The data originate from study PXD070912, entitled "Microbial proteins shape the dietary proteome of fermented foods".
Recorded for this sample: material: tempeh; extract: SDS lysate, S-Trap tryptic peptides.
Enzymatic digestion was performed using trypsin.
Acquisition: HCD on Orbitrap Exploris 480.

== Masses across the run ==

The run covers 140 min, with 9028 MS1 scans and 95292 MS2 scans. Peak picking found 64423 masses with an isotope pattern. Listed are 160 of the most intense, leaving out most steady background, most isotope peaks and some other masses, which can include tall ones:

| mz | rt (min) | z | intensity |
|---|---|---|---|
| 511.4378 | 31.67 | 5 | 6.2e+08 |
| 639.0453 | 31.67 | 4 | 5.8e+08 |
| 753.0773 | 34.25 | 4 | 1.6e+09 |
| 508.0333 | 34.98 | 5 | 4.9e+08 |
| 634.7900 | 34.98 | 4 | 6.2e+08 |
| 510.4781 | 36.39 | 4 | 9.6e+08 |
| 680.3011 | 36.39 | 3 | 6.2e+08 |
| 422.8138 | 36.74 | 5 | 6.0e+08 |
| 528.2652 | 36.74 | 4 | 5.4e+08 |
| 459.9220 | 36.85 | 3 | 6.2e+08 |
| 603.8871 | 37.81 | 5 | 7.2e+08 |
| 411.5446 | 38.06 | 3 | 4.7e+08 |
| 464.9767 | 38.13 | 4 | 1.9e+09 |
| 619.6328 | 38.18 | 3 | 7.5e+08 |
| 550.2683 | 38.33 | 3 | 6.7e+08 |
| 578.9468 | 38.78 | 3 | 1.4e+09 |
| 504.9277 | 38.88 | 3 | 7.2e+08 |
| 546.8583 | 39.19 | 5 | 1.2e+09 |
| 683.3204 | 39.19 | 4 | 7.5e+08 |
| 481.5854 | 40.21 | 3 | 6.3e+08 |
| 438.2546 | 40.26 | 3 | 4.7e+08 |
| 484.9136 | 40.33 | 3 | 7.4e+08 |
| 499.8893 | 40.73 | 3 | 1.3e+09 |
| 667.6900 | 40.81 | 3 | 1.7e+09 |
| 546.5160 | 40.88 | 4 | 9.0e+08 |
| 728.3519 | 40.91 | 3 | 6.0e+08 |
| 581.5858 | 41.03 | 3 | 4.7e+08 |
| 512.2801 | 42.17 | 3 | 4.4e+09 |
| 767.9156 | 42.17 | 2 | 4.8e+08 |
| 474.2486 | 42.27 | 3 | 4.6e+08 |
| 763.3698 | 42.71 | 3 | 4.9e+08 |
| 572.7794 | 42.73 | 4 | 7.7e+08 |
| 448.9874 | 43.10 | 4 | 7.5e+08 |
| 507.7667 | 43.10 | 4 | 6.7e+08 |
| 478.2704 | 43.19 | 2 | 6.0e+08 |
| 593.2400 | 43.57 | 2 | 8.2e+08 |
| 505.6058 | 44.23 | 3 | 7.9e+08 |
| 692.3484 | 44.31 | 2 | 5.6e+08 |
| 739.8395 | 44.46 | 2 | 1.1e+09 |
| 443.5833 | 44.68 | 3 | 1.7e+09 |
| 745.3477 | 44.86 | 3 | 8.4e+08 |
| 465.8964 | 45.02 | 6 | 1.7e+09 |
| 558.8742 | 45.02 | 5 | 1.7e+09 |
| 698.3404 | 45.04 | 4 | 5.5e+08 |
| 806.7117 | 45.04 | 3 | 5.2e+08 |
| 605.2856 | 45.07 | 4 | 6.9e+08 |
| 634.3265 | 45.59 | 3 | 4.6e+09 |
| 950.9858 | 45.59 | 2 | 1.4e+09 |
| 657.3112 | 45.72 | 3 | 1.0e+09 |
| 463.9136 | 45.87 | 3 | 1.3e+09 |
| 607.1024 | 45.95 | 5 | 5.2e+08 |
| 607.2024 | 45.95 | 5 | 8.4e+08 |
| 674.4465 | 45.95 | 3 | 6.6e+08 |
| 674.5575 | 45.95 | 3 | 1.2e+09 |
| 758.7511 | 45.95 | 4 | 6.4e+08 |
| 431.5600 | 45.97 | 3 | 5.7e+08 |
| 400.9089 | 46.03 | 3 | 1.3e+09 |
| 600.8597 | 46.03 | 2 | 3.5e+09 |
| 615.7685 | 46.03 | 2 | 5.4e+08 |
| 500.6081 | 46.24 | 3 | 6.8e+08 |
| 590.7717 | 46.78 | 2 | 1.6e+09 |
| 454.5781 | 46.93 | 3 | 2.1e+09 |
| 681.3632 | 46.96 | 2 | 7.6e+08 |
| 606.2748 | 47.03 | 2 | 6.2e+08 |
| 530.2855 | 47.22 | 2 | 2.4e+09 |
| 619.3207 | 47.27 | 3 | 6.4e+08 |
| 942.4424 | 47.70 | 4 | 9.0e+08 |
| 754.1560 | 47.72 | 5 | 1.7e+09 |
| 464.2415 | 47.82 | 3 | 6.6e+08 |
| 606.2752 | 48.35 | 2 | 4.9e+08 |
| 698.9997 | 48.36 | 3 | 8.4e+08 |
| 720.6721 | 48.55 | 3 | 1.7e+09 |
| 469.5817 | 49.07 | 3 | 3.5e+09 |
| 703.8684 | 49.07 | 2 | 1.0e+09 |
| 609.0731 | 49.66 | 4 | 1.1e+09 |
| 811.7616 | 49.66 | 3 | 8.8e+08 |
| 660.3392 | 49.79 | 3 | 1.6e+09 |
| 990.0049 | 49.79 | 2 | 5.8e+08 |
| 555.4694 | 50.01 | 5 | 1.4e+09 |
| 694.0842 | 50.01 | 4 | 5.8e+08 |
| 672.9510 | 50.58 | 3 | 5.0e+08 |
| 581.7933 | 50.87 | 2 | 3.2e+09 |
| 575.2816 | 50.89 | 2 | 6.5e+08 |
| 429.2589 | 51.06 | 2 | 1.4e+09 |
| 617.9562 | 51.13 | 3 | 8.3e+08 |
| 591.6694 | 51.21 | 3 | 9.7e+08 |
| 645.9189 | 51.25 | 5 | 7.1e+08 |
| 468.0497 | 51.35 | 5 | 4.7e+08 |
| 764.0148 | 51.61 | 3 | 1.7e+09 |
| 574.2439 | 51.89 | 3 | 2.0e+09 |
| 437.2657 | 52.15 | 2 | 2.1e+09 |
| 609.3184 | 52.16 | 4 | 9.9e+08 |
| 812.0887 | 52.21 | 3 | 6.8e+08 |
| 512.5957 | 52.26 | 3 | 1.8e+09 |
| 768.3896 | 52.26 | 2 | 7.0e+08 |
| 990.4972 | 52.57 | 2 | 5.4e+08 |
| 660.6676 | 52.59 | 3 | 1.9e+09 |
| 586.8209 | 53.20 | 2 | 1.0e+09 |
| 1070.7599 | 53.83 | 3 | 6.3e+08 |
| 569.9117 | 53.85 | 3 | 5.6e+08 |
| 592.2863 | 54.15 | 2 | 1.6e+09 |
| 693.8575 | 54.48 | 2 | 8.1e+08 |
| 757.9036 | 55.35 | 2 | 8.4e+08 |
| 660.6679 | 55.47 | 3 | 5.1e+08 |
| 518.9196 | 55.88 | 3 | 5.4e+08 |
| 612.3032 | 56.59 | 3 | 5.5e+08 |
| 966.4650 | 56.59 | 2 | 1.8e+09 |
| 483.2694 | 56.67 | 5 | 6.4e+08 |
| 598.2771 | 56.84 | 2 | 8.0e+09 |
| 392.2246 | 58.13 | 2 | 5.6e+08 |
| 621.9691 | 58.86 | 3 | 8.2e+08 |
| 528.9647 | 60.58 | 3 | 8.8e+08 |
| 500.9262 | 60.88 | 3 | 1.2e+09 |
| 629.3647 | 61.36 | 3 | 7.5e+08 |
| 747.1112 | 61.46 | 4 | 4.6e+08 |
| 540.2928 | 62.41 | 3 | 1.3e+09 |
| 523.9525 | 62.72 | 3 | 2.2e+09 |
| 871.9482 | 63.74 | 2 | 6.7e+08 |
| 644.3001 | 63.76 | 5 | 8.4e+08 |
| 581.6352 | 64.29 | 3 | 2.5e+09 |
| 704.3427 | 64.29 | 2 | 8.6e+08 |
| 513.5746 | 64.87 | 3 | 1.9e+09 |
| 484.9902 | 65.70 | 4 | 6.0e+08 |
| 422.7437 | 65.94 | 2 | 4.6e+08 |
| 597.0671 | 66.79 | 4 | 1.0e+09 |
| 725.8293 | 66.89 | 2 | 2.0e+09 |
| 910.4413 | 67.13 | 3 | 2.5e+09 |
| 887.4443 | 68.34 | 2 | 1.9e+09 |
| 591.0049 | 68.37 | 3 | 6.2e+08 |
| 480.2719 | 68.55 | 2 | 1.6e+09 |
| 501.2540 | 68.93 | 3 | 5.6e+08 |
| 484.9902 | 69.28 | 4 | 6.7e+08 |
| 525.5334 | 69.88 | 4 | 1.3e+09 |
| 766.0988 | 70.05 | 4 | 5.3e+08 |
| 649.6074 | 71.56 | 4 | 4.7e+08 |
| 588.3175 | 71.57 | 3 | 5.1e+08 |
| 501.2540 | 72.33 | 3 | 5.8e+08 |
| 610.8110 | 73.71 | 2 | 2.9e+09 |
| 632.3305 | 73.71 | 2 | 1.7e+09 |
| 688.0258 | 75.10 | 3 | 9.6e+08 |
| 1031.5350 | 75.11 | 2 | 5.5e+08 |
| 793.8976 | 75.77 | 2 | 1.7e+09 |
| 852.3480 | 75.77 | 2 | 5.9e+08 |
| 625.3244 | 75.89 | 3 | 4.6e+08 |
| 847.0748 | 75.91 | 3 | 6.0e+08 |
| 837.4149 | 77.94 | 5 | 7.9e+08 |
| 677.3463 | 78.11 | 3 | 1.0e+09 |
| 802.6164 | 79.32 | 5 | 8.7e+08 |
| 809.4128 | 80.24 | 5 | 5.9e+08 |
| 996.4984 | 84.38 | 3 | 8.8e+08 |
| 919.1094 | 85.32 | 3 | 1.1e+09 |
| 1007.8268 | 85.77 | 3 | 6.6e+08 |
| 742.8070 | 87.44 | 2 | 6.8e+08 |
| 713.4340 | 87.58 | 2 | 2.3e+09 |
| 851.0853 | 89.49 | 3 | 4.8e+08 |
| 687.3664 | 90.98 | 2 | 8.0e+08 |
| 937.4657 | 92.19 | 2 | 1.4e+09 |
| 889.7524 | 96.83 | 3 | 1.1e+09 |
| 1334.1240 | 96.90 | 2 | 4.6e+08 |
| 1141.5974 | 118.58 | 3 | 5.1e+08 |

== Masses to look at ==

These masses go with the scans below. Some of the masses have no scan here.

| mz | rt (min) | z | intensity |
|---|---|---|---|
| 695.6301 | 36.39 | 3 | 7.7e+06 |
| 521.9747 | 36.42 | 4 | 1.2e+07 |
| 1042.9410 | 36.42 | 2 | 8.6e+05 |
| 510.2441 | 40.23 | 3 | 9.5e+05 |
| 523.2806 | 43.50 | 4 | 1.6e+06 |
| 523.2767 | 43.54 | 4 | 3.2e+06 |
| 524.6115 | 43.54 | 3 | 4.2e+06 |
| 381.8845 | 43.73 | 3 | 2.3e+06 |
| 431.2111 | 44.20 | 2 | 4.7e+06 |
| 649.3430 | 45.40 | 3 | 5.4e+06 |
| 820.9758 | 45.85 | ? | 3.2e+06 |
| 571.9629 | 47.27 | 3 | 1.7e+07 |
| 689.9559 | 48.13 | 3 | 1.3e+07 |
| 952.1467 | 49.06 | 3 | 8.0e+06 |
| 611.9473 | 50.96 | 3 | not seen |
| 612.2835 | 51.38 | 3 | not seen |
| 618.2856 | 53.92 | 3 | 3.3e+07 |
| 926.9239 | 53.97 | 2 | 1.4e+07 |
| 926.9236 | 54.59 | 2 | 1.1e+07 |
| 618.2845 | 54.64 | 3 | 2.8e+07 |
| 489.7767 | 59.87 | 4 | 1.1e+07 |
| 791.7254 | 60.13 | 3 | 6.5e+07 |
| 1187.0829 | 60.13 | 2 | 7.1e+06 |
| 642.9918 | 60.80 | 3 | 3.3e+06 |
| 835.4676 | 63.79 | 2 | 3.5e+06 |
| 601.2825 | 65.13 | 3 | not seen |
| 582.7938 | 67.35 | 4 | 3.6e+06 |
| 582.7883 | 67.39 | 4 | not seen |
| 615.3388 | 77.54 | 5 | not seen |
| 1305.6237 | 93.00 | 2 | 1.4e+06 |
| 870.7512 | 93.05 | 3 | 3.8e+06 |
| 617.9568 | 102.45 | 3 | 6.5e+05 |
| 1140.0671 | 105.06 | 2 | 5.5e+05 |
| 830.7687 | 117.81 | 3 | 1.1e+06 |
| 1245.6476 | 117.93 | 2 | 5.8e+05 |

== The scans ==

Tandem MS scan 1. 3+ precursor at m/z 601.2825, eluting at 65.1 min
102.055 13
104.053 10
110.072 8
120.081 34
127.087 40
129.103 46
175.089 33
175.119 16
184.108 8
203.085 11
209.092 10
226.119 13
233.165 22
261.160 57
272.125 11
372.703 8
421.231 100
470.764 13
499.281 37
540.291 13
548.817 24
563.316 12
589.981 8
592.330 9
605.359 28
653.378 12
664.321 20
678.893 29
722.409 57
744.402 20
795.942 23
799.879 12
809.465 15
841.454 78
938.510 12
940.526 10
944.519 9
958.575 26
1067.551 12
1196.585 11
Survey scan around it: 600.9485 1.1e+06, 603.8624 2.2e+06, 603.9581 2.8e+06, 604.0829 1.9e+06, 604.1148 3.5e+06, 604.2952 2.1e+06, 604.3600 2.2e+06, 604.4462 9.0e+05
First choice: AMDGVMEEEGVLHVER isolated at M+1
Match probability: 0.99
Runners-up: -
Fragment assignments:
ion	m/z
a2	175.089
y11^2	664.321
y1	175.119
y7	809.465
imm. E	102.055
y4	540.291
y9	1067.551
y14^2	799.879
y5	653.378
y8	938.510
b2	203.085
y10	1196.585
imm. M	104.053
imm. H	110.072

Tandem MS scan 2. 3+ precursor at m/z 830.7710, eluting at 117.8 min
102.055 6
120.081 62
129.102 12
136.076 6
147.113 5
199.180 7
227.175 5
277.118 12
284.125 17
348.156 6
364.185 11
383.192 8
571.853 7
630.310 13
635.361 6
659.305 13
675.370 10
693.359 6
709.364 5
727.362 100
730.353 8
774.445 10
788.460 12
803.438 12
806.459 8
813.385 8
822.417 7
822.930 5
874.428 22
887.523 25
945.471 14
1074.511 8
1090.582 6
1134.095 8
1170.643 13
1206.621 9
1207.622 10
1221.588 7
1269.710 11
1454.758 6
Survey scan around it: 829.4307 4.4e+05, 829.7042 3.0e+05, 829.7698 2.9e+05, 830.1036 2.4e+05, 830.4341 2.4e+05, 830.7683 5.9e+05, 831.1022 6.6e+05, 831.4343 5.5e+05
First choice: LLGVEYIVPADVFEAFPPEEQK
Match probability: 0.99
Runners-up: -
Fragment assignments:
ion	m/z
y6	727.362
imm. F	120.081
b8	887.523
y7	874.428
internal-PAD	284.125
y8	945.471
y5	630.310
b11	1170.643
internal-PADVFE	659.305
internal-FE	277.118
y1-18	129.102
b7	788.460
y6^2	364.185
b12	1269.710
b6	675.370
y9	1074.511
internal-VPAD	383.192
a2	199.180
y10	1221.588
imm. E	102.055
imm. Y	136.076
internal-FEA	348.156
b2	227.175
y1	147.113

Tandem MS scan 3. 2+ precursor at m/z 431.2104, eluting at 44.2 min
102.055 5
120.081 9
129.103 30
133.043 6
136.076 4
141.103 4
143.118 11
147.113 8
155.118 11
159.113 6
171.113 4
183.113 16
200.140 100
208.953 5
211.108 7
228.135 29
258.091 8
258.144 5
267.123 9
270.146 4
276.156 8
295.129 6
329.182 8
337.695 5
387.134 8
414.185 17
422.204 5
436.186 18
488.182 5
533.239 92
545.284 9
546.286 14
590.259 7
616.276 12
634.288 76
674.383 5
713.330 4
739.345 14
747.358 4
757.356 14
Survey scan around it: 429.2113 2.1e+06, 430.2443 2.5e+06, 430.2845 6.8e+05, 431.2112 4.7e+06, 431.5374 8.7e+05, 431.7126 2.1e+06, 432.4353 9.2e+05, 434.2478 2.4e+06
First choice: NLTPC[Carbamidomethyl]EK
Match probability: 0.99
Runners-up: -
Fragment assignments:
ion	m/z
a2	200.140
y4	533.239
y5	634.288
y1-18	129.103
b2	228.135
y3	436.186
y5-18	616.276
y4^2	267.123
internal-PC[Carbamidomethyl]	258.091
b3	329.182
y2	276.156
internal-PC[Carbamidomethyl]E	387.134
y1	147.113
b2-17	211.108
imm. C(cam)	133.043
y2-18	258.144
precursor-18^2	422.204
imm. E	102.055
internal-TPC[Carbamidomethyl]E	488.182

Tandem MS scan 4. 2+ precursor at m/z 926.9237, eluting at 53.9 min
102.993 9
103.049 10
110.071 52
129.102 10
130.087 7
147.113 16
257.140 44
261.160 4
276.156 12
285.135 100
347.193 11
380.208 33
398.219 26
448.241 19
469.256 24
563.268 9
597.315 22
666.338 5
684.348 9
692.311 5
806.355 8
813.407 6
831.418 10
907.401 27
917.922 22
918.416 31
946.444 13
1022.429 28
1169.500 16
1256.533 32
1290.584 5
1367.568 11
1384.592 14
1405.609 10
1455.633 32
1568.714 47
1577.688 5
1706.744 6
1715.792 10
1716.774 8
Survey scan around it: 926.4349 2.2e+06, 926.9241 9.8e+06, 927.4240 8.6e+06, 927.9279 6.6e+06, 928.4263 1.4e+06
First choice: HFLAQSFN[Deamidated]TNEDTAEK
Match probability: 0.99
Runners-up: -
Fragment assignments:
ion	m/z
b2	285.135
imm. H	110.071
y14	1568.714
a2	257.140
b3-18	380.208
y13	1455.633
y11	1256.533
precursor-17^2	918.416
y9	1022.429
y8	907.401
b3	398.219
b4	469.256
b5	597.315
precursor-18^2	917.922
y4	448.241
y1	147.113
y10	1169.500
y12	1384.592
b8	946.444
y2	276.156
y12-17	1367.568
y3	347.193
b7	831.418
y1-18	129.102
y15	1715.792
b12	1405.609
y5	563.268
b6	684.348
y7	806.355
y1-17	130.087
b15	1706.744
b7-18	813.407
b14	1577.688
y6	692.311
b11	1290.584
b6-18	666.338
internal-FL	261.160

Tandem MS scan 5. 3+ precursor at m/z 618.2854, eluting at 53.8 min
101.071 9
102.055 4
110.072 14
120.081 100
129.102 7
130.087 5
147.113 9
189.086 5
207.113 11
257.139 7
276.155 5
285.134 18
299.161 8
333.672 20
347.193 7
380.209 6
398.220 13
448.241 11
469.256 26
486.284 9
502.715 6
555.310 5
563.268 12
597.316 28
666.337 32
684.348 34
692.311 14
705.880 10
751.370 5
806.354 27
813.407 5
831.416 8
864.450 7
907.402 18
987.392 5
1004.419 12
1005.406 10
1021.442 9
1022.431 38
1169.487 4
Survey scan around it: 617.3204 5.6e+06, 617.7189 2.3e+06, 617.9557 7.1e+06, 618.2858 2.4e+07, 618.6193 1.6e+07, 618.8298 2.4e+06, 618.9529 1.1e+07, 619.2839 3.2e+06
Same neutral mass as scan 4, in a different charge state and at about the same time. The peaks in common include scan 4's y3, y4, y5, y6, y7, y8, y9 and y10.
First choice: HFLAQSFN[Deamidated]TNEDTAEK
Match probability: 0.90
Runners-up: HFLAQSFNTNEDTAEK isolated at M+1 0.05
Fragment assignments for the leading candidate:
ion	m/z
imm. F	120.081
y9	1022.431
b6	684.348
b6-18	666.337
b5	597.316
y7	806.354
b4	469.256
b6-18^2	333.672
y8	907.402
b2	285.134
imm. H	110.072
y6	692.311
b3	398.220
y9-18	1004.419
y5	563.268
y4	448.241
y9-17	1005.406
imm. Q	101.071
y1	147.113
b5^2	299.161
b7	831.416
a2	257.139
y3	347.193
y1-18	129.102
b3-18	380.209
y9-18^2	502.715
b7-18	813.407
y2	276.155
y1-17	130.087
imm. E	102.055
y10	1169.487

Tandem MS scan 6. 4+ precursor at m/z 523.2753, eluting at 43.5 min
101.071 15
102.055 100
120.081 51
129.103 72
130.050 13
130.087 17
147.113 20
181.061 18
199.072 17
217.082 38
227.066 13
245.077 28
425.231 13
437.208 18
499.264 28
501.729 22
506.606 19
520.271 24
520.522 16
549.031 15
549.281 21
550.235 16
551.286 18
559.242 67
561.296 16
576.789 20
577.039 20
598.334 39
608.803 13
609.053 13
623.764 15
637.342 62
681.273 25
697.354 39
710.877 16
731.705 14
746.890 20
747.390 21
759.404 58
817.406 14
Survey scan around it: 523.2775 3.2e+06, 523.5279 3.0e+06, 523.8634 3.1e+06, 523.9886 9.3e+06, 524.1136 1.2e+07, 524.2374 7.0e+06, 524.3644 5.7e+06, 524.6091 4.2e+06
First choice: GRPSTVVDKDEGLGKFDAAK
Match probability: 0.90
Runners-up: -
Fragment assignments:
ion	m/z
imm. E	102.055
y1-18	129.103
imm. F	120.081
b6	598.334
y13^2	697.354
b5	499.264
y14^2 isotope	747.390
y14^2	746.890
y1	147.113
y5	551.286
y1-17	130.087

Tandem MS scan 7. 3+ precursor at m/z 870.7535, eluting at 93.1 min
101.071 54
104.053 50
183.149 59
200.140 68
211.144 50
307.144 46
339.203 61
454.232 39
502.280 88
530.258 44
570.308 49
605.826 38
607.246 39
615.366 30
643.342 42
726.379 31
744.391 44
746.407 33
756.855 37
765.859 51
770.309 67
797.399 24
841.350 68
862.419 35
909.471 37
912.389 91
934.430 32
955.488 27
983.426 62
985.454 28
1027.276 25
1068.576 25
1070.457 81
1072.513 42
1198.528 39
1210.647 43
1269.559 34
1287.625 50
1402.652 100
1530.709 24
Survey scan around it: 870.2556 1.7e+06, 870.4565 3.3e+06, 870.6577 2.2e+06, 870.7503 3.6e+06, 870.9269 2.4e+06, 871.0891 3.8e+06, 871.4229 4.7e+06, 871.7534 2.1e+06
First choice: ATGSNVITPGGLAAMAQSAAAYNADC[Carbamidomethyl]K
Match probability: 0.99
Runners-up: -
Fragment assignments:
ion	m/z
y8	912.389
y10	1070.457
y7	841.350
y6	770.309
y9	983.426
imm. Q	101.071
imm. M	104.053
y2	307.144
b6	530.258
b8	744.391
b14	1210.647
b7	643.342
y5	607.246
y11	1198.528
y12	1269.559
b8-18	726.379
b11	955.488
b12	1068.576

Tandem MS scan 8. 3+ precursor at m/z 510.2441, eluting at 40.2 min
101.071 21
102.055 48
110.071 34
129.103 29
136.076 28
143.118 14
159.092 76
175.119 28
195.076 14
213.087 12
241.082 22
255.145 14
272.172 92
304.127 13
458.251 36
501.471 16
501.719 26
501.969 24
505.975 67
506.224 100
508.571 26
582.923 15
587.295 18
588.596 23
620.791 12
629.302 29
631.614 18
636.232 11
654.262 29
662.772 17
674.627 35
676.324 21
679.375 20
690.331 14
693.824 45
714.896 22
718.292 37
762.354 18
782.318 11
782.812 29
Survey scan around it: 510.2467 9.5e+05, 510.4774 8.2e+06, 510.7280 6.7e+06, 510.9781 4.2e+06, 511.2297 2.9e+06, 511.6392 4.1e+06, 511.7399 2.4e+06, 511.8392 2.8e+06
First choice: HHGTTGVYGIDTDR
Match probability: 0.90
Runners-up: -
Fragment assignments:
ion	m/z
y4	506.224
imm. H	110.071
y1	175.119
imm. Y	136.076
y6	676.324
b7	690.331

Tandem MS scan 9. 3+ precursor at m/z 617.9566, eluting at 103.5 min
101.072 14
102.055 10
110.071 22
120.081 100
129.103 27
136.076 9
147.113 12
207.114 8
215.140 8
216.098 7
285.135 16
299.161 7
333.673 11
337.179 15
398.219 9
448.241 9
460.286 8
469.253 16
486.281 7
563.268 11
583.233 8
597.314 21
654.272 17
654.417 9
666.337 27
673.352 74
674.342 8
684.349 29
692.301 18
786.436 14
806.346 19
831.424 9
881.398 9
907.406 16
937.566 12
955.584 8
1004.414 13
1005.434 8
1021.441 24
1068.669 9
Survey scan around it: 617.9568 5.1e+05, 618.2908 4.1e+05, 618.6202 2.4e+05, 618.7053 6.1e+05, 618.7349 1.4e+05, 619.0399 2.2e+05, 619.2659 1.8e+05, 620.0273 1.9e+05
Relative to scan 4, the neutral mass is about 0.98 Da lighter. Shared peaks include that scan's b6, b7, y1, y4, y5, y6, y7 and y8. Shifted by that mass: scan 4's y9 to 1021.441.
First choice: HFLAQSFNTNEDTAEK
Match probability: 0.99
Runners-up: -
Fragment assignments:
ion	m/z
imm. F	120.081
b6	684.349
y1-18	129.103
b6-18	666.337
y9	1021.441
imm. H	110.071
b5	597.314
y7	806.346
y6	692.301
b4	469.253
b2	285.135
y8	907.406
imm. Q	101.072
y9-17	1004.414
y1	147.113
y5	563.268
b6-18^2	333.673
imm. E	102.055
b3	398.219
y4	448.241
b7	831.424
internal-QS	216.098
b5^2	299.161

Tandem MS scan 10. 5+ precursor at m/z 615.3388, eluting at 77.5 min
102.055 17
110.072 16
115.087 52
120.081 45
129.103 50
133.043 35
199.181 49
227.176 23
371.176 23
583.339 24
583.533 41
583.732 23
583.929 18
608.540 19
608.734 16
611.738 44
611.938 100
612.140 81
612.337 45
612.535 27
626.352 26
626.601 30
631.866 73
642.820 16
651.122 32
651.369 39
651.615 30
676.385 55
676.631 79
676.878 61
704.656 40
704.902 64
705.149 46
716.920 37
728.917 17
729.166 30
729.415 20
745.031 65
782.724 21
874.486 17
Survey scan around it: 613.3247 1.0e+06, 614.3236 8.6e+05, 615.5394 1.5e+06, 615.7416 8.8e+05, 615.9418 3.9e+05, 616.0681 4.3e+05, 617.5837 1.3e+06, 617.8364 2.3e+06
First choice: C[Carbamidomethyl]PLTVVQSRNELDKGIGTIISSPYRIR
Match probability: 0.60
Runners-up: something else 0.40
Fragment assignments:
ion	m/z
precursor-17^5	611.938
precursor-17^5 isotope	612.140
y11^2	631.866
precursor-17^5 2nd isotope	612.337
precursor-18^5	611.738
y13^2	716.920
a1	133.043
precursor-17^5 3rd isotope	612.535
b3	371.176
imm. E	102.055
b11^2	642.820

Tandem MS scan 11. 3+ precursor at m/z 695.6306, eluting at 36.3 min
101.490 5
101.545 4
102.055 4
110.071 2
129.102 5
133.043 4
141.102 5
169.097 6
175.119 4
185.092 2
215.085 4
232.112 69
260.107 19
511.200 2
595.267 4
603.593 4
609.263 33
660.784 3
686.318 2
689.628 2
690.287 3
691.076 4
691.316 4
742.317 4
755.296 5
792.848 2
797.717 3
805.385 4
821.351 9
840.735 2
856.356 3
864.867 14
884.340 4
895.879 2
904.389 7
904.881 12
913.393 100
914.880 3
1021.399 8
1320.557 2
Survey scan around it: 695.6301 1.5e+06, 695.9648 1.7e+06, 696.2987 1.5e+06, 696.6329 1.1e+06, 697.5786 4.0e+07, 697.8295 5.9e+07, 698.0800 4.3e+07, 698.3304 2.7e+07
First choice: C[Carbamidomethyl]VPSGTYGNKHEC[Carbamidomethyl]PC[Carbamidomethyl]YR
Match probability: 0.99
Runners-up: -
Fragment assignments:
ion	m/z
y15^2	913.393
a2	232.112
y15^3	609.263
b2	260.107
y14^2	864.867
y15-17^2	904.881
y13^2	821.351
y7	1021.399
y15-18^2	904.389
y5	755.296
y6	884.340
y4	595.267
y11^2	742.317
a1	133.043
imm. E	102.055
y1	175.119
y10^2	660.784
y14-17^2	856.356
y7^2	511.200
internal-PS	185.092
y10	1320.557
precursor-18^3	689.628
imm. H	110.071

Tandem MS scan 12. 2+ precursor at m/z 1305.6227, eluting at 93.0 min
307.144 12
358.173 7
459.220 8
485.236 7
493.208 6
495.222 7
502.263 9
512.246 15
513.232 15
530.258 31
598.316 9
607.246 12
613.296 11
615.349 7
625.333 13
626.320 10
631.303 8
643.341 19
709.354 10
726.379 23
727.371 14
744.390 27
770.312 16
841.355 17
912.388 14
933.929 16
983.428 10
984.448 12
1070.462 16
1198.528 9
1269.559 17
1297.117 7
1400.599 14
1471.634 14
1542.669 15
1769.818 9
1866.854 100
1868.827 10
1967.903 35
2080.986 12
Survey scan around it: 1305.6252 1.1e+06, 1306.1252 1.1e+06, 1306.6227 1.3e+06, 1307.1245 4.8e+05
Same neutral mass as scan 7, at another charge and at about the same time. Recurring here: scan 7's y5, y6, y7, y8, y9, y10, y11 and y12.
First choice: ATGSNVITPGGLAAMAQSAAAYNADC[Carbamidomethyl]K
Match probability: 0.99
Runners-up: -
Fragment assignments:
ion	m/z
y19	1866.854
y20	1967.903
b6	530.258
b8	744.390
b8-18	726.379
b7	643.341
y7	841.355
y12	1269.559
y10	1070.462
y6	770.312
y19^2	933.929
y15	1542.669
b6-17	513.232
b6-18	512.246
b8-17	727.371
y8	912.388
y13	1400.599
y14	1471.634
b7-18	625.333
y21	2080.986
y5	607.246
y20^2	984.448
y2	307.144
b7-17	626.320
y9	983.428
y11	1198.528
a6	502.263
y18	1769.818
a7	615.349
precursor-17^2	1297.117
internal-GSNV	358.173
y4	493.208

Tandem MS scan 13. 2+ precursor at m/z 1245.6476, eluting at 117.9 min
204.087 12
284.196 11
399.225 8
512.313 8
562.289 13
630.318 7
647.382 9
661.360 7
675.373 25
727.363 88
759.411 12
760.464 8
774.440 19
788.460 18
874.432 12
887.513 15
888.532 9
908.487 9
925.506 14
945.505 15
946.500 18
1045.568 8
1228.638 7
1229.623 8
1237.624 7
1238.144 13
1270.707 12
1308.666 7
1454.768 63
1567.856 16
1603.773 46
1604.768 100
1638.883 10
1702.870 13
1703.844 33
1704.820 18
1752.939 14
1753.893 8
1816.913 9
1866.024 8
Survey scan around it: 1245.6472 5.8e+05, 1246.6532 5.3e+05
The same neutral mass as scan 2, in a different charge state and at about the same time. Recurring here: that scan's b6, b7, b8, y5, y6 and y7.
First choice: LLGVEYIVPADVFEAFPPEEQK
Match probability: 0.90
Runners-up: -
Fragment assignments:
ion	m/z
y6	727.363
y14	1603.773
b6	675.373
b7	788.460
b8	887.513
y7	874.432
b3	284.196
a6	647.382
internal-LGVE	399.225
a7	760.464
b5	512.313
y5	630.318

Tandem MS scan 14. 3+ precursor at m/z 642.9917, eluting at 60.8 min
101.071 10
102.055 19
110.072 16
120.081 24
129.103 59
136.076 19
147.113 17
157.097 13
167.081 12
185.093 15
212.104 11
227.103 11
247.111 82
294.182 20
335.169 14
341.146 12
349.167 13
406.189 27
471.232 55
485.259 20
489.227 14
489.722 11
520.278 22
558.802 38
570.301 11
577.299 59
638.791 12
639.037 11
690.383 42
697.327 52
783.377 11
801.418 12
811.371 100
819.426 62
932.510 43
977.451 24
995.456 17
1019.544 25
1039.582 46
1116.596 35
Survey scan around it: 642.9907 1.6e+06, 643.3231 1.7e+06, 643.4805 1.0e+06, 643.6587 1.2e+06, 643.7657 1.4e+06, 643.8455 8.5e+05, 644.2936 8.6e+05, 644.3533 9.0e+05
First choice: ARENPENPSIELGPEFK
Match probability: 0.99
Runners-up: -
Fragment assignments:
ion	m/z
b7	811.371
y7	819.426
y1-18	129.103
y5	577.299
b4	471.232
b6	697.327
y8	932.510
y6	690.383
y10^2	558.802
y10	1116.596
b7^2	406.189
y9	1019.544
imm. F	120.081
b9-18	977.451
y4	520.278
y2	294.182
imm. E	102.055
b9	995.456
y1	147.113
internal-PS	185.093
b9-18^2	489.227
internal-PS-28	157.097
b6^2	349.167
y7-18	801.418
internal-PS-18	167.081
internal-ENP	341.146
internal-NP	212.104
b9-17^2	489.722
internal-PE	227.103
a7	783.377

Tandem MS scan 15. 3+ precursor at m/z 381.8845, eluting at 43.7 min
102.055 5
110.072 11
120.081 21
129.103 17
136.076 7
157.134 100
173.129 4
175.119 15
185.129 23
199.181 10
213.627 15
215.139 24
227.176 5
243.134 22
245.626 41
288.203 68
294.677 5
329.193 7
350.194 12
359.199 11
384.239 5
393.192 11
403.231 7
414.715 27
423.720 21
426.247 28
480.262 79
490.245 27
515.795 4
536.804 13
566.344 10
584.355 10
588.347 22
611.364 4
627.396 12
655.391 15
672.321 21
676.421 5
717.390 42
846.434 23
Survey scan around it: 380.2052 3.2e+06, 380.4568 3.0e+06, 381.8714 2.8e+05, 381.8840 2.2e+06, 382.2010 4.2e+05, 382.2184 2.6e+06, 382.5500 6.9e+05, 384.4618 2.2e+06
First choice: ALLEEGKDIR
Match probability: 0.99
Runners-up: -
Fragment assignments:
ion	m/z
a2	157.134
y8^2	480.262
y2	288.203
y6	717.390
y7-18^2	414.715
internal-LE-28	215.139
y7	846.434
b2	185.129
y5	588.347
internal-LE	243.134
y7^2	423.720
y1	175.119
y9^2	536.804
y6-18^2	350.194
y6^2	359.199
internal-LL-28	199.181
y3	403.231
internal-LL	227.176
imm. E	102.055
y5^2	294.677
Probably mixed in: GGLRVTAPAM[Oxidation]R [z=3] - b4 384.239, y3 393.192, y4 490.245, b6 584.355, b7 655.391

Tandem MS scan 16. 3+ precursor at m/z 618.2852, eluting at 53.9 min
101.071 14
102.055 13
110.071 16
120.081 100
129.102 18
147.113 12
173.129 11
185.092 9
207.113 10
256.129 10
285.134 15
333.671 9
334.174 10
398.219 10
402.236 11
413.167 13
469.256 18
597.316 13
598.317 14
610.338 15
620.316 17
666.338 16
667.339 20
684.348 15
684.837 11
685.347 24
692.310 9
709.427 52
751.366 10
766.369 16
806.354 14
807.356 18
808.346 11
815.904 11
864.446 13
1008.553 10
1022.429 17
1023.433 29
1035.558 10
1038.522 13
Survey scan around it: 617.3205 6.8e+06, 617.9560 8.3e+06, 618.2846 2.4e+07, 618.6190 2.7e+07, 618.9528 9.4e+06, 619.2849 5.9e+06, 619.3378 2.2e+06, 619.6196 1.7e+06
Same precursor as scan 5 and at about the same time. The peaks in common include that scan's b3, b4, b5, b6, y1, y6, y7 and y9.
First choice: HFLAQSFN[Deamidated]TNEDTAEK
Match probability: 0.90
Runners-up: -
Fragment assignments:
ion	m/z
imm. F	120.081
y1-18	129.102
b4	469.256
y9	1022.429
b6-18	666.338
imm. H	110.071
b2	285.134
b6	684.348
imm. Q	101.071
y7	806.354
b5	597.316
imm. E	102.055
y1	147.113
b3	398.219
y6	692.310
b6-18^2	333.671

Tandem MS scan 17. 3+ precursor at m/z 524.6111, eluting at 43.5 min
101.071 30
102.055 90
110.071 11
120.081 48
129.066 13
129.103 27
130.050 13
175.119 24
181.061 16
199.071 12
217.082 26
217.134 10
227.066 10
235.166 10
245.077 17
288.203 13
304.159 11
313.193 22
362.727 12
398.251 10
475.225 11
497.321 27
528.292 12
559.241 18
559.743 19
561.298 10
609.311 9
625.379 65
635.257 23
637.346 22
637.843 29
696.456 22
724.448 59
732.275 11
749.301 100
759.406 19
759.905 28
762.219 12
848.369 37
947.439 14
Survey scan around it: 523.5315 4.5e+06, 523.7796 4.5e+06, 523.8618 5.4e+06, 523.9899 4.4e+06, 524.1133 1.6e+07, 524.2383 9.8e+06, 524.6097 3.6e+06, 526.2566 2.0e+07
First choice: GRALVQVVNC[Carbamidomethyl]NGER
Match probability: 0.99
Runners-up: -
Fragment assignments:
ion	m/z
y6	749.301
imm. E	102.055
b6	625.379
b7	724.448
y7	848.369
imm. Q	101.071
b5	497.321
y1	175.119
y5	635.257
a7	696.456
b6^2	313.193
y8	947.439
b7^2	362.727
y6-17	732.275
y2	304.159
y4	475.225
b4	398.251

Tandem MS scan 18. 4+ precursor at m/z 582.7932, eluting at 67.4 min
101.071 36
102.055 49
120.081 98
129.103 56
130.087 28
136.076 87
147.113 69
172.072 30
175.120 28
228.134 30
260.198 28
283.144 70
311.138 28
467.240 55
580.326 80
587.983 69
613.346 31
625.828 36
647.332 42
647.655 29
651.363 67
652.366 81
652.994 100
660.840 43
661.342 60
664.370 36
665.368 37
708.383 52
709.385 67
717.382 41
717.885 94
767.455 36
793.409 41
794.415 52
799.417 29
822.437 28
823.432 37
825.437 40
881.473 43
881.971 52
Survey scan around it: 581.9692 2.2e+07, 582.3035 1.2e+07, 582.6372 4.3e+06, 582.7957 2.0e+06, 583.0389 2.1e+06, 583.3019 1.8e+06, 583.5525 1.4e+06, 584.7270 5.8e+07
First choice: EEIGEENKQSSLEEIFKYR
Match probability: 0.60
Runners-up: something else 0.40
Fragment assignments:
ion	m/z
y16^3	652.994
imm. F	120.081
imm. Y	136.076
y11^3	467.240
a1	102.055
imm. Q	101.071
y4	613.346
y1	175.120
Probably mixed in: RFYLAGNQEQEFLK [z=3] - y1 147.113, y2 260.198, b4 580.326, b5 651.363, y5 664.370, b6 708.383, y6 793.409

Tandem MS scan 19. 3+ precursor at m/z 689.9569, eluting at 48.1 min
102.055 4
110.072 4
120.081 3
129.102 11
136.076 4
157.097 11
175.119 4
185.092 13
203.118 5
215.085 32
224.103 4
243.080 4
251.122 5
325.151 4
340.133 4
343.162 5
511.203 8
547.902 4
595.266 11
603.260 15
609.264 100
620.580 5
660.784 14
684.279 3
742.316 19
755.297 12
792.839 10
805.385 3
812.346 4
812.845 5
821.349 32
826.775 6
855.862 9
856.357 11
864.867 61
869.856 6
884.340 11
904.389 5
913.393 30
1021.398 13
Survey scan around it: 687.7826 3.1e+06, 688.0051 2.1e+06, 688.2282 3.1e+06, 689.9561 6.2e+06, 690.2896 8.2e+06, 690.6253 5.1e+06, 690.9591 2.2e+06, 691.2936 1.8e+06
Relative to scan 11, the neutral mass is about 17.02 Da lighter. Recurring here: scan 11's y7, y7^2, y10^2, y11^2, y13^2, y14^2, y15^2 and y15^3. Shifted by that mass: scan 11's b2 to 243.080.
First choice: C[Pyro-carbamidomethyl]VPSGTYGNKHEC[Carbamidomethyl]PC[Carbamidomethyl]YR
Match probability: 0.75
Runners-up: something else 0.25
Fragment assignments:
ion	m/z
y15^3	609.264
y14^2	864.867
a2	215.085
y13^2	821.349
y15^2	913.393
y11^2	742.316
y10^2	660.784
internal-PS	185.092
y7	1021.398
y5	755.297
y6	884.340
internal-PS-28	157.097
y4	595.266
y14-17^2	856.357
y12^2	792.839
y14-18^2	855.862
y7^2	511.203
y13-18^2 isotope	812.845
y15-18^2	904.389
internal-PSGT	343.162
y13-18^2	812.346
b3	340.133
imm. H	110.072
y1	175.119
imm. Y	136.076
b2	243.080
imm. E	102.055
precursor-17^3	684.279

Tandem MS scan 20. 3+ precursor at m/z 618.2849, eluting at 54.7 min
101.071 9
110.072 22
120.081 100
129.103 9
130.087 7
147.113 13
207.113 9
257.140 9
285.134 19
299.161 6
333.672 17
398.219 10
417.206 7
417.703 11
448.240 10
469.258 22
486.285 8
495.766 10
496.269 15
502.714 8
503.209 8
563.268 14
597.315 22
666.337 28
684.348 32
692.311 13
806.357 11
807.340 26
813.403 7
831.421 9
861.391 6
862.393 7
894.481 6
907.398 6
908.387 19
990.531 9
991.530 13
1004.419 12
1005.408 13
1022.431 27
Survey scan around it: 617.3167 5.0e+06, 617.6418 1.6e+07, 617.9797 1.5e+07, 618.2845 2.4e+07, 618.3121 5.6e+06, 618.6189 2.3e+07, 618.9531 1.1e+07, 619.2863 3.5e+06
Same neutral mass as scan 4, at another charge. A modification may sit on another residue here, which would move the fragments between the two sites. The peaks in common include that scan's b5, b6, b7, y1, y4, y5, y6 and y9.
First choice: HFLAQSFNTN[Deamidated]EDTAEK
Match probability: 0.85
Runners-up: HFLAQSFN[Deamidated]TNEDTAEK 0.10
Fragment assignments for the leading candidate:
ion	m/z
imm. F	120.081
b6	684.348
b6-18	666.337
y9	1022.431
y7	807.340
b4	469.258
imm. H	110.072
b5	597.315
b2	285.134
y8	908.387
b6-18^2	333.672
y5	563.268
y9-17	1005.408
y6	692.311
y1	147.113
y9-18	1004.419
y4	448.240
b3	398.219
imm. Q	101.071
a2	257.140
b7	831.421
y1-18	129.103
y9-17^2	503.209
y9-18^2	502.714
b7-18	813.403
y1-17	130.087
b5^2	299.161

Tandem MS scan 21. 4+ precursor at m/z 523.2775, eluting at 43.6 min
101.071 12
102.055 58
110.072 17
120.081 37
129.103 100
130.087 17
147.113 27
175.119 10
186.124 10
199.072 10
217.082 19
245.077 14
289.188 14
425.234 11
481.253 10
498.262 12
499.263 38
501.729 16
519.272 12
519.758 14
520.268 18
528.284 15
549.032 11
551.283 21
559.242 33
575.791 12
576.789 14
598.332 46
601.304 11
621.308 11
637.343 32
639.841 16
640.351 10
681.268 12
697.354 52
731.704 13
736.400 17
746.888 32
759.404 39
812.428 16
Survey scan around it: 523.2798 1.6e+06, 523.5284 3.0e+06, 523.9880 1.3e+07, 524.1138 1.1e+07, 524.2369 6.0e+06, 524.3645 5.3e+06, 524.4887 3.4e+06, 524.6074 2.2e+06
Same precursor as scan 6 and at about the same time. Shared peaks include scan 6's b5, b6, y1, y5, y13^2 and y14^2.
First choice: GRPSTVVDKDEGLGKFDAAK
Match probability: 0.99
Runners-up: -
Fragment assignments:
ion	m/z
y1-18	129.103
imm. E	102.055
y13^2	697.354
b6	598.332
b5	499.263
imm. F	120.081
y14^2	746.888
y1	147.113
y5	551.283
internal-DE-28	217.082
y1-17	130.087
y7	736.400
y12^2	639.841
b8	812.428
b10^2	528.284
internal-DE	245.077
y3	289.188
y14^3	498.262
y11^2	575.791
b10-18^2	519.272
b17^3	601.304
b12^2	621.308
b5-18	481.253
internal-GK	186.124

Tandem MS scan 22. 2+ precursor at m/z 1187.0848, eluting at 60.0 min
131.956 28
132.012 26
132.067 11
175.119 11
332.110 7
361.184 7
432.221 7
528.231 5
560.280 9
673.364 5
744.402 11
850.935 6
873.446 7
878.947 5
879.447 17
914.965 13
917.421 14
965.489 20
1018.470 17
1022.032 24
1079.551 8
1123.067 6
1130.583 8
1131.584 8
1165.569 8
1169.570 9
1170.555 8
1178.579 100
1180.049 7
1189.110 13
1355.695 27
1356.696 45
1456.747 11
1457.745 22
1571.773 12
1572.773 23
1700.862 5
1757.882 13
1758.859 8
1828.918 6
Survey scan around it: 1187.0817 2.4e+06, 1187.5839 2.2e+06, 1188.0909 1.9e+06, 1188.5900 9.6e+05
First choice: ESDITAGKDTPQGSIEALQAGER
Match probability: 0.99
Runners-up: -
Fragment assignments:
ion	m/z
precursor-17^2	1178.579
y13	1355.695
y15 isotope	1572.773
b10	1018.470
b9	917.421
y15	1571.773
y1	175.119
y14	1456.747
y7	744.402
y5	560.280
y11 isotope	1131.584
y11	1130.583
y4	432.221
y3	361.184
b3	332.110
y8	873.446
y17^2	878.947
b5-18	528.231
y6	673.364

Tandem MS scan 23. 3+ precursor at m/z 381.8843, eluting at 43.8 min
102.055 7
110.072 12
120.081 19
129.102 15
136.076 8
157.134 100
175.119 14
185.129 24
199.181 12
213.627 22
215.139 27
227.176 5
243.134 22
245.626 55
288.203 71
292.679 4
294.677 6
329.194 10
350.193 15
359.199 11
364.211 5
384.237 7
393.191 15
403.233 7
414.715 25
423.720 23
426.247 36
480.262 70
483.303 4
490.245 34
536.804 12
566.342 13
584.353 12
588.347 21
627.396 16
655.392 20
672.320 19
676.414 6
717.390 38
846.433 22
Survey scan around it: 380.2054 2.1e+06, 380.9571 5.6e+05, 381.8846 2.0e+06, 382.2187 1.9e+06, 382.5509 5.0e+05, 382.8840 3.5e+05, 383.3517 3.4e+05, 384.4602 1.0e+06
Same precursor as scan 15 and at about the same time. Shared peaks include that scan's y5, y5^2, y6, y6^2, y7, y7^2, y8^2 and y9^2.
First choice: ALLEEGKDIR
Match probability: 0.99
Runners-up: -
Fragment assignments:
ion	m/z
a2	157.134
y2	288.203
y8^2	480.262
y6	717.390
internal-LE-28	215.139
y7-18^2	414.715
b2	185.129
y7^2	423.720
internal-LE	243.134
y7	846.433
y5	588.347
y6-18^2	350.193
y1	175.119
internal-LL-28	199.181
y9^2	536.804
y6^2	359.199
imm. E	102.055
y3	403.233
y5^2	294.677
internal-LL	227.176
Probably mixed in: GGLRVTAPAM[Oxidation]R [z=3] - b4 384.237, y3 393.191, b5 483.303, y4 490.245, b6 584.353, b7 655.392

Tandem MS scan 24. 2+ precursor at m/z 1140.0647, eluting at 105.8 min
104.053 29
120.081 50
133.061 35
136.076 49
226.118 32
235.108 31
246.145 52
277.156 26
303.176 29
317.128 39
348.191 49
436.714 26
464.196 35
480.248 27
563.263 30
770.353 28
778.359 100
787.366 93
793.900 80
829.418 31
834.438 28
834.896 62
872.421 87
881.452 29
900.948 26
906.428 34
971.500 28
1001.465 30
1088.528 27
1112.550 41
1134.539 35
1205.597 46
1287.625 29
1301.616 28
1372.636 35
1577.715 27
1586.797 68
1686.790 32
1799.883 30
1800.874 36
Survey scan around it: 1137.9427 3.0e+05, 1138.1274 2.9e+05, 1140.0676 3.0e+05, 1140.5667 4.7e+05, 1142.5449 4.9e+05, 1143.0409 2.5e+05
First choice: NAMFVPHYNLNANSIIYALN
Match probability: 0.99
Runners-up: -
Fragment assignments:
ion	m/z
b14-18^2	778.359
b14^2	787.366
b15-18^2	834.896
y2	246.145
imm. F	120.081
internal-IYA	348.191
imm. Y	136.076
b3	317.128
b16 isotope	1800.874
y1	133.061
b4	464.196
b12	1372.636
b15	1686.790
internal-YA	235.108
b5	563.263
b16	1799.883
imm. M	104.053
b11	1301.616
y4	480.248
internal-IY	277.156

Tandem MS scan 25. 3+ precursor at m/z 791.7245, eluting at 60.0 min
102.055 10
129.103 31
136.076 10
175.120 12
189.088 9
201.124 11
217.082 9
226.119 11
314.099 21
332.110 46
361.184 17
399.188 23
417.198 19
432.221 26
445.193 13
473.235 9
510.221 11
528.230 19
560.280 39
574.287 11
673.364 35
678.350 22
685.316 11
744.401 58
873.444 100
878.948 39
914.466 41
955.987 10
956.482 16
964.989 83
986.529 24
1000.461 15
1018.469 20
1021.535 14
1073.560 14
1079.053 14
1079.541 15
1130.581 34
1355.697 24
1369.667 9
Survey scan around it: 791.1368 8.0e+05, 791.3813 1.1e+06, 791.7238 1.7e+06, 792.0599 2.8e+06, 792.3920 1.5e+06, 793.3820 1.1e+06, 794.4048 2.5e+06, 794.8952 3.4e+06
The same neutral mass as scan 22, at another charge and at about the same time. The peaks in common include that scan's y4, y5, y6, y7, y8, y11, y13 and y17^2.
First choice: ESDITAGKDTPQGSIEALQAGER
Match probability: 0.99
Runners-up: -
Fragment assignments:
ion	m/z
y8	873.444
y19^2	964.989
y7	744.401
b3	332.110
y18^2	914.466
y17^2	878.948
y5	560.280
y6	673.364
y11	1130.581
y4	432.221
y13	1355.697
y9	986.529
y13^2	678.350
b3-18	314.099
b10	1018.469
b5-18	528.230
a4	417.198
y3	361.184
y19-17^2	956.482
b10-18	1000.461
y10	1073.560
y20^2	1021.535
y21^2	1079.053
b4	445.193
y1	175.120
internal-SI	201.124
internal-PQ	226.119
b14-18^2	685.316
y19-18^2	955.987
a1	102.055
a2	189.088
b2	217.082

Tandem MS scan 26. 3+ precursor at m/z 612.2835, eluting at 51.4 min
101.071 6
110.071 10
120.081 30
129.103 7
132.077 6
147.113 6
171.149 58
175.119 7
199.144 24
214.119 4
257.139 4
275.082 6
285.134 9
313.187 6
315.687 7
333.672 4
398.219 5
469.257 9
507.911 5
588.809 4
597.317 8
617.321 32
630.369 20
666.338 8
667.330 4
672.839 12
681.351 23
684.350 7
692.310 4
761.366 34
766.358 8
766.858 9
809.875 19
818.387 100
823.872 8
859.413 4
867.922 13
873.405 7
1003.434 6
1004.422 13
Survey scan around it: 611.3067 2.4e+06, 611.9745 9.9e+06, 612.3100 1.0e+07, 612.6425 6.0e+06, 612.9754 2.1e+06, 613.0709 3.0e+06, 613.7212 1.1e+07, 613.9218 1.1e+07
First choice: HFLAQSFNTN[Ammonia-loss]EDTAEK
Match probability: 0.35
Runners-up: HFLAQSFN[Ammonia-loss]TNEDTAEK 0.35; something else 0.30
Fragment assignments for the leading candidate:
ion	m/z
imm. F	120.081
y9	1004.422
imm. H	110.071
b2	285.134
b4	469.257
b5	597.317
b6-18	666.338
y1-18	129.103
b6	684.350
internal-LAQ	313.187
imm. Q	101.071
y1	147.113
b3	398.219
a2	257.139
y6	692.310
b6-18^2	333.672

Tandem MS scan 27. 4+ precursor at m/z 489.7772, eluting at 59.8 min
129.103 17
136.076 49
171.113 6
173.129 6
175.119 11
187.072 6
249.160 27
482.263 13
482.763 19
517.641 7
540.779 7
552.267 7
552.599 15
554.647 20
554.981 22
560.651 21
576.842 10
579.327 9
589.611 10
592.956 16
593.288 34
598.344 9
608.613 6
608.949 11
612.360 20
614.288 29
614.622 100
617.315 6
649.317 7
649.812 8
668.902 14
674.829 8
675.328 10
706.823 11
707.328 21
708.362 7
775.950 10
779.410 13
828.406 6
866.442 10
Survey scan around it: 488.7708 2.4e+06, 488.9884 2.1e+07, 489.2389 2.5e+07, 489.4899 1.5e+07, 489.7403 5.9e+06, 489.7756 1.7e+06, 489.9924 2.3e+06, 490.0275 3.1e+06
First choice: YLEDVLAHKQAIPFRR
Match probability: 0.90
Runners-up: -
Fragment assignments:
ion	m/z
imm. Y	136.076
a2	249.160
y14^3	560.651
y10^2	612.360
y11^2	668.902
y1	175.119
y9^2	576.842
y13^2	775.950
y15^3	598.344
y13^3	517.641

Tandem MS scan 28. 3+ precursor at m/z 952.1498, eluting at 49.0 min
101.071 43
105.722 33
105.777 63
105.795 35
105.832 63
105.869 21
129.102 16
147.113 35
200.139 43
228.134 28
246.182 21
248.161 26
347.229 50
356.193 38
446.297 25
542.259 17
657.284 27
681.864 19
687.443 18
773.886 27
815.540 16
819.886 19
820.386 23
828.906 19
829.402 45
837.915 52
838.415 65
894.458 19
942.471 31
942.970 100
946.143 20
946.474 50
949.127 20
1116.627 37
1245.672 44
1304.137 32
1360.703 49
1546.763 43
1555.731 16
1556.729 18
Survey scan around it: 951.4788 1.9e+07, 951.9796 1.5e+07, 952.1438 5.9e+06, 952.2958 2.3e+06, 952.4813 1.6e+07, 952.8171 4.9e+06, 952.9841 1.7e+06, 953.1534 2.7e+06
First choice: NEQAGLVGHRDVTDVTGDRGVTVTETK
Match probability: 0.60
Runners-up: something else 0.40
Fragment assignments:
ion	m/z
b16-17^2	838.415
b16-18^2	837.915
precursor-17^3	946.474
imm. Q	101.071
y1	147.113
b25^2	1304.137
y2	248.161
precursor-18^3	946.143
y13^2	681.864
y1-18	129.102

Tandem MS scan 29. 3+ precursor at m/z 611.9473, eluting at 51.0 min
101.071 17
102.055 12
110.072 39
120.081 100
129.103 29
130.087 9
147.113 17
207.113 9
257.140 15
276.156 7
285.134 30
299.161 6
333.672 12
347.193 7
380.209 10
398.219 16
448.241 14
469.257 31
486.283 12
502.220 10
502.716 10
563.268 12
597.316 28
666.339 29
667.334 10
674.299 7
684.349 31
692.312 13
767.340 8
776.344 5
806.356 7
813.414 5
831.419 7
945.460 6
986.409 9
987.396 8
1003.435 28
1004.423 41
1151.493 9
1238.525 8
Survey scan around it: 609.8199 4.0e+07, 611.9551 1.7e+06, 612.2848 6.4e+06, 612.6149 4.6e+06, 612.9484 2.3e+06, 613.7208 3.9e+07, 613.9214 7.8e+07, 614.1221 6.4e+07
Against scan 9, the neutral mass is about 18.03 Da lighter. Shared peaks include scan 9's b5^2, b6, b7, y1, y4, y5, y6 and y7. Shifted by that mass: scan 9's y9 to 1003.435.
First choice: HFLAQSFNT[Dehydrated]NEDTAEK
Match probability: 0.90
Runners-up: -
Fragment assignments:
ion	m/z
imm. F	120.081
imm. H	110.072
b4	469.257
b6	684.349
b2	285.134
y1-18	129.103
b6-18	666.339
y9	1003.435
b5	597.316
y1	147.113
imm. Q	101.071
b3	398.219
a2	257.140
y4	448.241
y6	692.312
imm. E	102.055
b6-18^2	333.672
y5	563.268
b3-18	380.209
y9^2	502.220
y9-17	986.409
y1-17	130.087
y6-18	674.299
y3	347.193
b7	831.419
y7	806.356
y2	276.156
b8	945.460
b5^2	299.161
b7-18	813.414

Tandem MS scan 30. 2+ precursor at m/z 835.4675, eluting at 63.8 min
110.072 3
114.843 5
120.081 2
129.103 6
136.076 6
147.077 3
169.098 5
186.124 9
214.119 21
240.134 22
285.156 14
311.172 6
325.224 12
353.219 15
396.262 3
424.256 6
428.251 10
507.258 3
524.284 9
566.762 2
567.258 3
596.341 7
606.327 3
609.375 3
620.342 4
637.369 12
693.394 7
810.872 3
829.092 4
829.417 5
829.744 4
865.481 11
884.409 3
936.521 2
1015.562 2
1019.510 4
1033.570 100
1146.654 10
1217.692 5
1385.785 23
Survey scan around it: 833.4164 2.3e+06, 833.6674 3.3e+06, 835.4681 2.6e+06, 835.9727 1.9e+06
First choice: NVAPAAIPAPATPAPPSK
Match probability: 0.99
Runners-up: -
Fragment assignments:
ion	m/z
y11	1033.570
y15	1385.785
internal-APA	240.134
b2	214.119
internal-PAAI	353.219
b3	285.156
b7	637.369
y9	865.481
y12	1146.654
y4	428.251
b6	524.284
a2	186.124
y6	596.341
y15^2	693.394
y1-18	129.103
internal-APAA	311.172
y13	1217.692
internal-AP	169.098
b7-17	620.342
b6-17	507.258
a7	609.375
y10	936.521
y11-18	1015.562

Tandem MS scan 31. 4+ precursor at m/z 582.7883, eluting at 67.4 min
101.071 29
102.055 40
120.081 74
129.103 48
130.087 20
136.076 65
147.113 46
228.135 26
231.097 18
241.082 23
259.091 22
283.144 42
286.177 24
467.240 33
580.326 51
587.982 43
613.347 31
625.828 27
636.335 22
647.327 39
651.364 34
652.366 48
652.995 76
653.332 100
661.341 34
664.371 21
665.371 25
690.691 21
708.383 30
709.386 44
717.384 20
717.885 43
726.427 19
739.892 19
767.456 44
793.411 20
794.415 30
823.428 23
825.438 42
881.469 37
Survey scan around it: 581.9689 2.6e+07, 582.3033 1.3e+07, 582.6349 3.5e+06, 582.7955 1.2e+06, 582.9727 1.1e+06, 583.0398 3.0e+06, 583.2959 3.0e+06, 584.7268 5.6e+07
First choice: EEIGEENKQSSLEEIFKYR
Match probability: 0.90
Runners-up: -
Fragment assignments:
ion	m/z
y16^3 isotope	653.332
y16^3	652.995
imm. F	120.081
imm. Y	136.076
a1	102.055
y11^3	467.240
y4	613.347
imm. Q	101.071
b2-18	241.082
b2	259.091
y10^2	636.335
y17^3	690.691
y5	726.427
a2	231.097
Probably mixed in: RFYLAGNQEQEFLK [z=3] - y1 147.113, b4 580.326, b5 651.364, y5 664.371, b6 708.383, y6 793.411

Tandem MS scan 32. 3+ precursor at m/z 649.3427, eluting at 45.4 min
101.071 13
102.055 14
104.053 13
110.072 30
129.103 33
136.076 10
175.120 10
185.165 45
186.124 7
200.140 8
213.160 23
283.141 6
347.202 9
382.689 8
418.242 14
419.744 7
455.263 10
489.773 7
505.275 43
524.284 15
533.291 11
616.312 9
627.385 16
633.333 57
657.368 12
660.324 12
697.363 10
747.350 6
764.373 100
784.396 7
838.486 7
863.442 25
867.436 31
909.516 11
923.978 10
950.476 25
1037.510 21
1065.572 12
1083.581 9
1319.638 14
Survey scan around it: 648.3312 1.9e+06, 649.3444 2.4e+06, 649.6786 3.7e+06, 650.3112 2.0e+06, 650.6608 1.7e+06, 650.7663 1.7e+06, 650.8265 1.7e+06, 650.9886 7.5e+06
First choice: VLGKTQPGGASSVMQSAATR
Match probability: 0.99
Runners-up: -
Fragment assignments:
ion	m/z
y7	764.373
y6	633.333
a2	185.165
y5	505.275
y18^2	867.436
y8	863.442
y9	950.476
b2	213.160
y10	1037.510
b6	627.385
y4	418.242
y14	1319.638
imm. Q	101.071
imm. M	104.053
y14^2	660.324
b12-18	1065.572
b12-18^2	533.291
b10	909.516
y19^2	923.978
y1	175.120
b10^2	455.263
y6-17	616.312
b12	1083.581
y3	347.202
y7^2	382.689
internal-GK	186.124
b11-18^2	489.773
b9	838.486
b9^2	419.744
internal-QPG	283.141
y7-17	747.350

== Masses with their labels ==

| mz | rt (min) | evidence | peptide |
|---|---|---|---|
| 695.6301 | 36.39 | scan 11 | C[Carbamidomethyl]VPSGTYGNKHEC[Carbamidomethyl]PC[Carbamidomethyl]YR |
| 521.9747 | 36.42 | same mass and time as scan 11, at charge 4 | C[Carbamidomethyl]VPSGTYGNKHEC[Carbamidomethyl]PC[Carbamidomethyl]YR |
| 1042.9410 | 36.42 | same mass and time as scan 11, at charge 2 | C[Carbamidomethyl]VPSGTYGNKHEC[Carbamidomethyl]PC[Carbamidomethyl]YR |
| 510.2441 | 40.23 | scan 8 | HHGTTGVYGIDTDR |
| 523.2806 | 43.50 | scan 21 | GRPSTVVDKDEGLGKFDAAK |
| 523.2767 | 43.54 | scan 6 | GRPSTVVDKDEGLGKFDAAK |
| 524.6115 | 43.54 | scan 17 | GRALVQVVNC[Carbamidomethyl]NGER |
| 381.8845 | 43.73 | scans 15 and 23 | ALLEEGKDIR |
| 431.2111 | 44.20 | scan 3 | NLTPC[Carbamidomethyl]EK |
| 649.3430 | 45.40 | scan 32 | VLGKTQPGGASSVMQSAATR |
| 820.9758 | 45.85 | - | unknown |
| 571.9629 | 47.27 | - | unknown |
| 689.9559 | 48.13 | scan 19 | C[Pyro-carbamidomethyl]VPSGTYGNKHEC[Carbamidomethyl]PC[Carbamidomethyl]YR (uncertain) |
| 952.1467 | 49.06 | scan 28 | NEQAGLVGHRDVTDVTGDRGVTVTETK (uncertain) |
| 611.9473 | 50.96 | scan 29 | HFLAQSFNT[Dehydrated]NEDTAEK |
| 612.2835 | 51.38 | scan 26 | HFLAQSFNTN[Ammonia-loss]EDTAEK (only a guess) |
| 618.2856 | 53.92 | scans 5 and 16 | HFLAQSFN[Deamidated]TNEDTAEK |
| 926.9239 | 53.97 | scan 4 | HFLAQSFN[Deamidated]TNEDTAEK |
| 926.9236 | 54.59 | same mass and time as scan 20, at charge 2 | HFLAQSFNTN[Deamidated]EDTAEK (site uncertain) |
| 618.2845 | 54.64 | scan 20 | HFLAQSFNTN[Deamidated]EDTAEK (site uncertain) |
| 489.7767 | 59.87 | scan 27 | YLEDVLAHKQAIPFRR |
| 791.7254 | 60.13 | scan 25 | ESDITAGKDTPQGSIEALQAGER |
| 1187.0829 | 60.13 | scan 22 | ESDITAGKDTPQGSIEALQAGER |
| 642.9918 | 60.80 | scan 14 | ARENPENPSIELGPEFK |
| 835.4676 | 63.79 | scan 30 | NVAPAAIPAPATPAPPSK |
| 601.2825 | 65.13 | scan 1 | AMDGVMEEEGVLHVER isolated at M+1 |
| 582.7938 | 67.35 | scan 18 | EEIGEENKQSSLEEIFKYR (uncertain) |
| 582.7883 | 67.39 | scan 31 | EEIGEENKQSSLEEIFKYR |
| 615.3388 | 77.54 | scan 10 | C[Carbamidomethyl]PLTVVQSRNELDKGIGTIISSPYRIR (uncertain) |
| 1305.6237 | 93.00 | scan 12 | ATGSNVITPGGLAAMAQSAAAYNADC[Carbamidomethyl]K |
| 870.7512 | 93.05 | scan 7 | ATGSNVITPGGLAAMAQSAAAYNADC[Carbamidomethyl]K |
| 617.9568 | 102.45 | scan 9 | HFLAQSFNTNEDTAEK |
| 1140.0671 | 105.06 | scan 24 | NAMFVPHYNLNANSIIYALN |
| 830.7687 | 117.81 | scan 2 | LLGVEYIVPADVFEAFPPEEQK |
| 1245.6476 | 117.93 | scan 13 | LLGVEYIVPADVFEAFPPEEQK |